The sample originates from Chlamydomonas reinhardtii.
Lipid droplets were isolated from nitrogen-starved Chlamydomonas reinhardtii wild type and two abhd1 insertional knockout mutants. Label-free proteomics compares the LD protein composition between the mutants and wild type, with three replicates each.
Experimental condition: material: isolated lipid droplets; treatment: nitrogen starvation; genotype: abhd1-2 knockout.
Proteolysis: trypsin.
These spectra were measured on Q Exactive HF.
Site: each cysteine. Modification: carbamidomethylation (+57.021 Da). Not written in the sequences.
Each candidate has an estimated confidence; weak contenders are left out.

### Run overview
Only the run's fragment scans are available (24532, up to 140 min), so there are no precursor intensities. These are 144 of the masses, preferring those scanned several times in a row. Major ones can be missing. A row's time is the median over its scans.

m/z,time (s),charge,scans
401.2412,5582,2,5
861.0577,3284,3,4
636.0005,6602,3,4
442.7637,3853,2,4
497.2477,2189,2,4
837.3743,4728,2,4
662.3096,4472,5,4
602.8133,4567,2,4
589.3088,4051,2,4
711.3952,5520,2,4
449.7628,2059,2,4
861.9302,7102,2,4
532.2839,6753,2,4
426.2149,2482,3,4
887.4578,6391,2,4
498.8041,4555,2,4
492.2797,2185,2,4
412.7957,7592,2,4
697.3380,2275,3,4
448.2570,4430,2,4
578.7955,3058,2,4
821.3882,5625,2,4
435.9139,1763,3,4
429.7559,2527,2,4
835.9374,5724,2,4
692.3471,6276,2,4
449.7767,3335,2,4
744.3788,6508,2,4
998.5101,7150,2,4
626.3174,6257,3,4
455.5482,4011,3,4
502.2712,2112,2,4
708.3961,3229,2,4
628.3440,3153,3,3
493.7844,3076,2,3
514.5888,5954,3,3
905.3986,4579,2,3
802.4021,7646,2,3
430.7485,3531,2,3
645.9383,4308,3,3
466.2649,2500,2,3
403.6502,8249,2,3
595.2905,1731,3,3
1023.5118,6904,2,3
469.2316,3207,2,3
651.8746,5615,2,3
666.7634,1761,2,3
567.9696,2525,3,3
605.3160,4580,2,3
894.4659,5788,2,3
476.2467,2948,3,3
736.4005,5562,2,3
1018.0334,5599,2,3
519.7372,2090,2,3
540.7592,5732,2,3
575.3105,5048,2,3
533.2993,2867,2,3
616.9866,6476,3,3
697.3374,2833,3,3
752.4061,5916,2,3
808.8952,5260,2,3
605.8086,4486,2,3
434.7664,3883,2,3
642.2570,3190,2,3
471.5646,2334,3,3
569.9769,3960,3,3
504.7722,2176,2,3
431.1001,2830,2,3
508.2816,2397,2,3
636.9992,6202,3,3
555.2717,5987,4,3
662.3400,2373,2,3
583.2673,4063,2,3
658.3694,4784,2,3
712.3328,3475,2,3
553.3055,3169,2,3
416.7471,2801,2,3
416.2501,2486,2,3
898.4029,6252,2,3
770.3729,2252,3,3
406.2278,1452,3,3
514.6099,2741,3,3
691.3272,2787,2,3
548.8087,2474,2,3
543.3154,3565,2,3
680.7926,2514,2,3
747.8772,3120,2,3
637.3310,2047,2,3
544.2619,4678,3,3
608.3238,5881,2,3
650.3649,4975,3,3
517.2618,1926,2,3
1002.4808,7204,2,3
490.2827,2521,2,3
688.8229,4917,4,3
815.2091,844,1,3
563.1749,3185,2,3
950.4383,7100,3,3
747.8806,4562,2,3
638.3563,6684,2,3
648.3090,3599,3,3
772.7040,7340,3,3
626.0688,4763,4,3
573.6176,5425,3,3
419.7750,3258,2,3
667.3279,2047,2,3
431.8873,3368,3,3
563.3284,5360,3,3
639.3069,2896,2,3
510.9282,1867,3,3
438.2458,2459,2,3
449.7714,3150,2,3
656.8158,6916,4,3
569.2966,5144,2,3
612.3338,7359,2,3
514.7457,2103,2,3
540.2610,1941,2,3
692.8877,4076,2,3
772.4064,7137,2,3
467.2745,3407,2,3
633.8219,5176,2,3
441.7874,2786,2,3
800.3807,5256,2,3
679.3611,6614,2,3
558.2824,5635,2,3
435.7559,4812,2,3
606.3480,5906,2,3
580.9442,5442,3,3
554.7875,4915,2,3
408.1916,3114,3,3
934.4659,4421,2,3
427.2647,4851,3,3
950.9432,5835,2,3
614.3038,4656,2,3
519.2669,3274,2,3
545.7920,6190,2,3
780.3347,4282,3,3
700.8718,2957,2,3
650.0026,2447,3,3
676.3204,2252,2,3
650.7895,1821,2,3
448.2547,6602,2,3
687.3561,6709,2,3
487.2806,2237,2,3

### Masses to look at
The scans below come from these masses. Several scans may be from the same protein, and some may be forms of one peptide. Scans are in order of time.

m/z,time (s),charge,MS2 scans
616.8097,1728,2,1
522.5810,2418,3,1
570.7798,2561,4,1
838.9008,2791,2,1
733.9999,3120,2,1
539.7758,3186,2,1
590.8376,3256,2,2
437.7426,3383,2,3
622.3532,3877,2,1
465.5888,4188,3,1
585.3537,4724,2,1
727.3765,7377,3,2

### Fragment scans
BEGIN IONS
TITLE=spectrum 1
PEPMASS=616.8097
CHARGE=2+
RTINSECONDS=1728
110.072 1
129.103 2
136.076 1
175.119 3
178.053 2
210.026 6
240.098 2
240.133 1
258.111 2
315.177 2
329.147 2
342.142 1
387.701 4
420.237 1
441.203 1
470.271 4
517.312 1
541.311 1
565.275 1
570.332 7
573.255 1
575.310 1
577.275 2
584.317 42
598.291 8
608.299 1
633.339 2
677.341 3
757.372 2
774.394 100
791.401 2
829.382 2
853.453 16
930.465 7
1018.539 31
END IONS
Peak identities: 175.119 [y1], 517.312 [y5], 677.341 [y6], 774.394 [y7], 387.701 [y7²⁺], 757.372 [y7-NH3], 342.142 [b5-H2O], 608.299 [parent-NH3²⁺]
Peptide candidates:
  AGSSGVPCTVAAR - 90%

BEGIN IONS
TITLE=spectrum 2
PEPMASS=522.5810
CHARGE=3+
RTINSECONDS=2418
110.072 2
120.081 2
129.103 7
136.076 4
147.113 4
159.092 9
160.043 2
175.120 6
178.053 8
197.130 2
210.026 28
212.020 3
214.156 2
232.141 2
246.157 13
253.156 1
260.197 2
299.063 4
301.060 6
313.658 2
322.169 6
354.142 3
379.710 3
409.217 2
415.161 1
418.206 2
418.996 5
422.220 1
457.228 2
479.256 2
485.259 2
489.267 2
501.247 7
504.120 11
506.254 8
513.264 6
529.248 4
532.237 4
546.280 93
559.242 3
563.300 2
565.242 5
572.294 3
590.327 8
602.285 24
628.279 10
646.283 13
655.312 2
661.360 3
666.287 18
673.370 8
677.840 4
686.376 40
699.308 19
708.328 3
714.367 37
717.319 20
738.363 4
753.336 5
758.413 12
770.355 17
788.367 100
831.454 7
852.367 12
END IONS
Peak identities: 175.120 [y1], 246.157 [y2], 418.206 [y4], 565.242 [y5], 666.287 [y6], 852.367 [y7], 546.280 [b5], 322.169 [b6²⁺], 714.367 [b7], 501.247 [b9²⁺], 788.367 [y7-CH4SO], 559.242 [y10-NH3²⁺], 529.248 [b5-NH3], 313.658 [b6-NH3²⁺], 686.376 [a7], 120.081 [immonium F], 159.092 [immonium W]
Peptide candidates:
  FRGANPAWTM(ox)GDAR - 99%

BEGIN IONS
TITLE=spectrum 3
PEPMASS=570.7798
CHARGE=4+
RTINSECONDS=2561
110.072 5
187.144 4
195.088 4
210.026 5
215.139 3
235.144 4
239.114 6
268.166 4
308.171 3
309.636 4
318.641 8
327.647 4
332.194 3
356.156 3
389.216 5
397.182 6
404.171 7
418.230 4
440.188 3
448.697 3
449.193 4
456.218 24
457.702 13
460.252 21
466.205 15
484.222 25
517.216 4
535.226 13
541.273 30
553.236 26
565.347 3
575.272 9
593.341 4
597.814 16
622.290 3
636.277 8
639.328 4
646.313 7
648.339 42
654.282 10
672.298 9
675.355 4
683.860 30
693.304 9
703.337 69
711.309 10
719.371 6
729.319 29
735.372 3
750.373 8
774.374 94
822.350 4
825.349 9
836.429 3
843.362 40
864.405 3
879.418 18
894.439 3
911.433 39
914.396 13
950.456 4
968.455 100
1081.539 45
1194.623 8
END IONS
Peak identities: 332.194 [y4], 389.216 [y5], 460.252 [y6], 575.272 [y7], 646.313 [y8], 703.337 [y9], 774.374 [y10], 911.433 [y11], 456.218 [y11²⁺], 968.455 [y12], 1081.539 [y13], 541.273 [y13²⁺], 1194.623 [y14], 597.814 [y14²⁺], 648.339 [y15²⁺], 683.860 [y16²⁺], 719.371 [y17²⁺], 239.114 [b2], 397.182 [b4], 484.222 [b5], 672.298 [b7], 729.319 [b8], 843.362 [b9], 914.396 [b10], 457.702 [b10²⁺], 950.456 [y12-H2O], 639.328 [y15-H2O²⁺], 466.205 [b5-H2O], 553.236 [b6-H2O], 654.282 [b7-H2O], 327.647 [b7-H2O²⁺], 711.309 [b8-H2O], 356.156 [b8-H2O²⁺], 825.349 [b9-H2O], 448.697 [b10-H2O²⁺], 449.193 [b10-NH3²⁺], 535.226 [b12-NH3²⁺], 187.144 [internal-TL-CO], 195.088 [internal-GH], 215.139 [internal-TL], 308.171 [internal-LGH], 110.072 [immonium H]
Peptide candidates:
  HTTGSSTGNAATLLGHAGADAGGGAK - 99%

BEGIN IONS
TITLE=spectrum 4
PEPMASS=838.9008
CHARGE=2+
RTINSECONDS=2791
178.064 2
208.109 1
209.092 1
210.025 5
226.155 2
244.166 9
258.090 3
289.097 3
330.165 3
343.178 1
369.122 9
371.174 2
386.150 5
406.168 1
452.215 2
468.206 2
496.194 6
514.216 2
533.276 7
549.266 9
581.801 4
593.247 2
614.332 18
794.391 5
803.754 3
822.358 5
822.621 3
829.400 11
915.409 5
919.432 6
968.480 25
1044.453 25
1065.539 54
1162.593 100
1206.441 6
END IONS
Peak identities: -
Peptide candidates: no reliable match

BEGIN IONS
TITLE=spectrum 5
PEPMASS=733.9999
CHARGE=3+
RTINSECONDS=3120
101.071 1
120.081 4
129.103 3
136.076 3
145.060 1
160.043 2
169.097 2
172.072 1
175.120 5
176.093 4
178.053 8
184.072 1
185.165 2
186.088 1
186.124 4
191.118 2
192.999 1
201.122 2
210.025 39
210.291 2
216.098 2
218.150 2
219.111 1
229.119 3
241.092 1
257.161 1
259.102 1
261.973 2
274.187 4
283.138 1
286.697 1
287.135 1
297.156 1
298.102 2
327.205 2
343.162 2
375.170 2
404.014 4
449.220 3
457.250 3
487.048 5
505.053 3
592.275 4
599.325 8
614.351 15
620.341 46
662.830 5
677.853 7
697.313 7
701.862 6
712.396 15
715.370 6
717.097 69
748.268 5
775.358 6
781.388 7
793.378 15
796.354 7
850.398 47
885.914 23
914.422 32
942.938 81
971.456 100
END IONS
Peak identities: 175.120 [y1], 599.325 [y6], 620.341 [y11²⁺], 677.853 [y12²⁺], 850.398 [y15²⁺], 885.914 [y16²⁺], 914.422 [y17²⁺], 942.938 [y18²⁺], 971.456 [y19²⁺], 172.072 [b3], 259.102 [b4], 241.092 [b4-H2O], 145.060 [internal-GS], 169.097 [internal-PA], 186.088 [internal-AN], 283.138 [internal-PAN]
Peptide candidates:
  GGGSGGGADDDDERIELPANAAR - 90%

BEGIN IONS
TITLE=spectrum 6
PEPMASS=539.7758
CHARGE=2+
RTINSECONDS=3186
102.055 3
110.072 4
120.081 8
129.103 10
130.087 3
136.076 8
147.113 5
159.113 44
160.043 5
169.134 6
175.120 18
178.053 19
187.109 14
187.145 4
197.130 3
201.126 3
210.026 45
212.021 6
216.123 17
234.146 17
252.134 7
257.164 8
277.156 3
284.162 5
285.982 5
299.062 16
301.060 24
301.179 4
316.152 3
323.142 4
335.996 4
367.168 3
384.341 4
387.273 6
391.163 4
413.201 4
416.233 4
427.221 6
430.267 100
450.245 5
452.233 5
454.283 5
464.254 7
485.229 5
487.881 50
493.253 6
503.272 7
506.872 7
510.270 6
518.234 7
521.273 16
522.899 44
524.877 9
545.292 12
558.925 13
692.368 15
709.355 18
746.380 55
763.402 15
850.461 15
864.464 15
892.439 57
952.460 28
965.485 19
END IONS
Peak identities: 147.113 [y1], 234.146 [y2], 430.267 [y4], 545.292 [y5], 692.368 [y6], 763.402 [y7], 892.439 [y8], 187.109 [b2], 316.152 [b3], 129.103 [y1-H2O], 130.087 [y1-NH3], 746.380 [y7-NH3], 159.113 [a2], 284.162 [internal-PVS], 102.055 [immonium E], 120.081 [immonium F]
Peptide candidates:
  SVEAFDPVSK - 99%

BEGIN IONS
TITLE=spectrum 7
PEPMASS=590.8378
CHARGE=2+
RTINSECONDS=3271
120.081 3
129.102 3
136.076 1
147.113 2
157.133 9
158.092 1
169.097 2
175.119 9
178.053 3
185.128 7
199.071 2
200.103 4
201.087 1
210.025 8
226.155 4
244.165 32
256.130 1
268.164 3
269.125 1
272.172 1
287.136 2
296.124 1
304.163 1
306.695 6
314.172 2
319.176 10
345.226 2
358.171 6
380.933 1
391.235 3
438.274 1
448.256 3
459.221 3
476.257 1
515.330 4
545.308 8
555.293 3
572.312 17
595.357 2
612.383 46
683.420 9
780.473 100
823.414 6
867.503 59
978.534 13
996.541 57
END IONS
Peak identities: 175.119 [y1], 345.226 [y3], 515.330 [y5], 612.383 [y6], 306.695 [y6²⁺], 683.420 [y7], 780.473 [y8], 867.503 [y9], 996.541 [y10], 185.128 [b2], 314.172 [b3], 158.092 [y1-NH3], 595.357 [y6-NH3], 978.534 [y10-H2O], 157.133 [a2], 169.097 [internal-PA], 256.130 [internal-SPA], 268.164 [internal-PGI], 438.274 [internal-PGIVA]
Peptide candidates:
  AIESPAPGIVAR - 99%

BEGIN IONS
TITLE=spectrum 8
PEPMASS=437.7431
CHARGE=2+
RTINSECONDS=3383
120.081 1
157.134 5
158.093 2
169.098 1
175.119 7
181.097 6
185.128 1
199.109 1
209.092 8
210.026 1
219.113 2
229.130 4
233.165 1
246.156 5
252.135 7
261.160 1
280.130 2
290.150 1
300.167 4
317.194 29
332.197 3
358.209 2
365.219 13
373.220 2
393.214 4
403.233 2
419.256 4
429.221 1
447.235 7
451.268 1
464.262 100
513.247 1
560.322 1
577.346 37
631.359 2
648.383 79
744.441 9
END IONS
Peak identities: 175.119 [y1], 246.156 [y2], 317.194 [y3], 464.262 [y4], 577.346 [y5], 648.383 [y6], 373.220 [y7²⁺], 158.093 [y1-NH3], 229.130 [y2-NH3], 300.167 [y3-NH3], 447.235 [y4-NH3], 560.322 [y5-NH3], 631.359 [y6-NH3], 209.092 [b2-H2O], 280.130 [b3-H2O], 393.214 [b4-H2O], 199.109 [a2], 157.134 [internal-AL-CO], 169.098 [internal-PA], 185.128 [internal-AL], 219.113 [internal-FA], 233.165 [internal-LF-CO], 261.160 [internal-LF], 290.150 [internal-FAA], 332.197 [internal-ALF], 403.233 [internal-ALFA], 120.081 [immonium F]
Peptide candidates:
  EPALFAAR - 99%

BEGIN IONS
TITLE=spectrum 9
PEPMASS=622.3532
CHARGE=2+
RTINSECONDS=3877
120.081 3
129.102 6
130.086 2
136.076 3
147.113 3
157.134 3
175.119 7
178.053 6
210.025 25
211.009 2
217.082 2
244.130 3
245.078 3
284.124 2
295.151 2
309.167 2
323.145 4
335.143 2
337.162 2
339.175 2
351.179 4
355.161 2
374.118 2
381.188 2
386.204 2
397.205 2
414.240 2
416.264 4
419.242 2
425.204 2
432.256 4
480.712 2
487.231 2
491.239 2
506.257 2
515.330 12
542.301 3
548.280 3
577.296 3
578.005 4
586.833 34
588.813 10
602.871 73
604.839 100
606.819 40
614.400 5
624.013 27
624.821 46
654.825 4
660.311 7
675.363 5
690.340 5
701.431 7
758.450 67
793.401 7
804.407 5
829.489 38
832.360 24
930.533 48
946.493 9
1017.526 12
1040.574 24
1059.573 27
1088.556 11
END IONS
Peak identities: 175.119 [y1], 416.264 [y4], 515.330 [y5], 614.400 [y6], 701.431 [y7], 758.450 [y8], 829.489 [y9], 930.533 [y10], 1059.573 [y11], 397.205 [b4-H2O], 157.134 [a2], 244.130 [internal-GSV]
Peptide candidates:
  LAETAGSVVALGR - 99%

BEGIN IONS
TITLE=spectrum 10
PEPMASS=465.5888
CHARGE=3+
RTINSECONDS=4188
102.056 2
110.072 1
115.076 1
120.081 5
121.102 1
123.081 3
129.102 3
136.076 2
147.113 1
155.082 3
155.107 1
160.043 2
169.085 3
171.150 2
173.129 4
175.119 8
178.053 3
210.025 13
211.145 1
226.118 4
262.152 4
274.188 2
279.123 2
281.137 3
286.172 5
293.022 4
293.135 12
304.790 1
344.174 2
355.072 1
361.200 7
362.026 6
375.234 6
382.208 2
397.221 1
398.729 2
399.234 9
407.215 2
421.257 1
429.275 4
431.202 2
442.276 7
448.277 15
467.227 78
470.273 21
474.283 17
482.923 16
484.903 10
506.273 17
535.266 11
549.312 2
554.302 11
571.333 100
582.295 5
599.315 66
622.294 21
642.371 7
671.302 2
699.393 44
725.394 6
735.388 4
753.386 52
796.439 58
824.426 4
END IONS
Peak identities: 175.119 [y1], 361.200 [y2], 474.283 [y3], 571.333 [y4], 286.172 [y4²⁺], 642.371 [y5], 699.393 [y6], 796.439 [y7], 398.729 [y7²⁺], 399.234 [b3], 470.273 [b4], 599.315 [b5], 753.386 [b7], 824.426 [b8], 344.174 [y2-NH3], 554.302 [y4-NH3], 382.208 [b3-NH3], 582.295 [b5-NH3], 735.388 [b7-H2O], 442.276 [a4], 725.394 [a7], 155.082 [internal-PG], 211.145 [internal-PL], 226.118 [internal-PGA], 397.221 [internal-PLW], 102.056 [immonium E]
Peptide candidates:
  RLEAEPGAPLWR - 99%

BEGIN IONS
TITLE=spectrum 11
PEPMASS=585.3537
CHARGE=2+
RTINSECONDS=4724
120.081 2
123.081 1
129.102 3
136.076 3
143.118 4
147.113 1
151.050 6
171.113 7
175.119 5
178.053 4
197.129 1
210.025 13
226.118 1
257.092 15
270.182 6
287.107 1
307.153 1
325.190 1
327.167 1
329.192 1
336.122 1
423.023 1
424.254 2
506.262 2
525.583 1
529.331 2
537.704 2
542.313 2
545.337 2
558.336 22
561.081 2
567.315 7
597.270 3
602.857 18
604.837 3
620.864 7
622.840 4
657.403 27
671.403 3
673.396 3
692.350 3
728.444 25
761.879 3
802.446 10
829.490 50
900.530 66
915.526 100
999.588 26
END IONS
Peak identities: 175.119 [y1], 558.336 [y5], 657.403 [y6], 728.444 [y7], 829.490 [y8], 900.530 [y9], 999.588 [y10], 171.113 [b2], 270.182 [b3], 424.254 [b5-H2O], 143.118 [a2]
Peptide candidates:
  AVVATAVGNVLR - 99%

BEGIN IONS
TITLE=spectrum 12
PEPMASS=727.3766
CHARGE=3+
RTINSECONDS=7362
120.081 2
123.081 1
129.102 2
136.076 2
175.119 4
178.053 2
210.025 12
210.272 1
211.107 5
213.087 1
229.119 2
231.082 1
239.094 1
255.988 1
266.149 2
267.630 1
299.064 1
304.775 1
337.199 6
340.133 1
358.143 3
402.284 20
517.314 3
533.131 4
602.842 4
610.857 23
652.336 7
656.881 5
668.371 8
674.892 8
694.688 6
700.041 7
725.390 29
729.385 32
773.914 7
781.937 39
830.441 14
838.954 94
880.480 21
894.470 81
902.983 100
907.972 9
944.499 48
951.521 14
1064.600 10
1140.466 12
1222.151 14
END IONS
Peak identities: -
Peptide candidates: none found

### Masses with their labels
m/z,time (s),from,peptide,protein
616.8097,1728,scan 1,AGSSGVPCTVAAR,DUF676 domain-containing protein (A0A2K3DRS6)
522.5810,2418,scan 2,FRGANPAWTM(ox)GDAR,Phospholipid/glycerol acyltransferase domain-containing protein (A0A2K3DBU6)
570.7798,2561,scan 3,HTTGSSTGNAATLLGHAGADAGGGAK,Phospholipid/glycerol acyltransferase domain-containing protein (A0A2K3DBU6)
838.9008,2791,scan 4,unknown,-
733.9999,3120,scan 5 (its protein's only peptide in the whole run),GGGSGGGADDDDERIELPANAAR,SAYSvFN domain-containing protein (A0A2K3D4Z0) (rests on one peptide)
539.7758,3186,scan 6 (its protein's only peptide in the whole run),SVEAFDPVSK,Kelch repeat protein (A8IWE8) (rests on one peptide)
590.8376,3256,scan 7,AIESPAPGIVAR,atpA
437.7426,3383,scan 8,EPALFAAR,Phospholipid/glycerol acyltransferase domain-containing protein (A0A2K3DBU6)
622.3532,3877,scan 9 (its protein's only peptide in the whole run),LAETAGSVVALGR,Protein MON2 homolog (A0A2K3CZY5) (rests on one peptide)
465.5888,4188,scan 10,RLEAEPGAPLWR,Phospholipid/glycerol acyltransferase domain-containing protein (A0A2K3DBU6)
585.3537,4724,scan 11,AVVATAVGNVLR,DUF676 domain-containing protein (A0A2K3DRS6)
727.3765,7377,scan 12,unknown,-

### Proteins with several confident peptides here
- Scans 1 and 11: 2 peptides of DUF676 domain-containing protein (CHLRE_05g233850v5, A0A2K3DRS6). These scans cover residues 334-346 and 922-933 of its 1035 residues.
- Scans 2, 3, 8 and 10: 4 peptides of Phospholipid/glycerol acyltransferase domain-containing protein (CHLRE_10g460350v5, A0A2K3DBU6). These scans cover residues 266-291, 379-392, 423-430 and 468-479 of its 581 residues.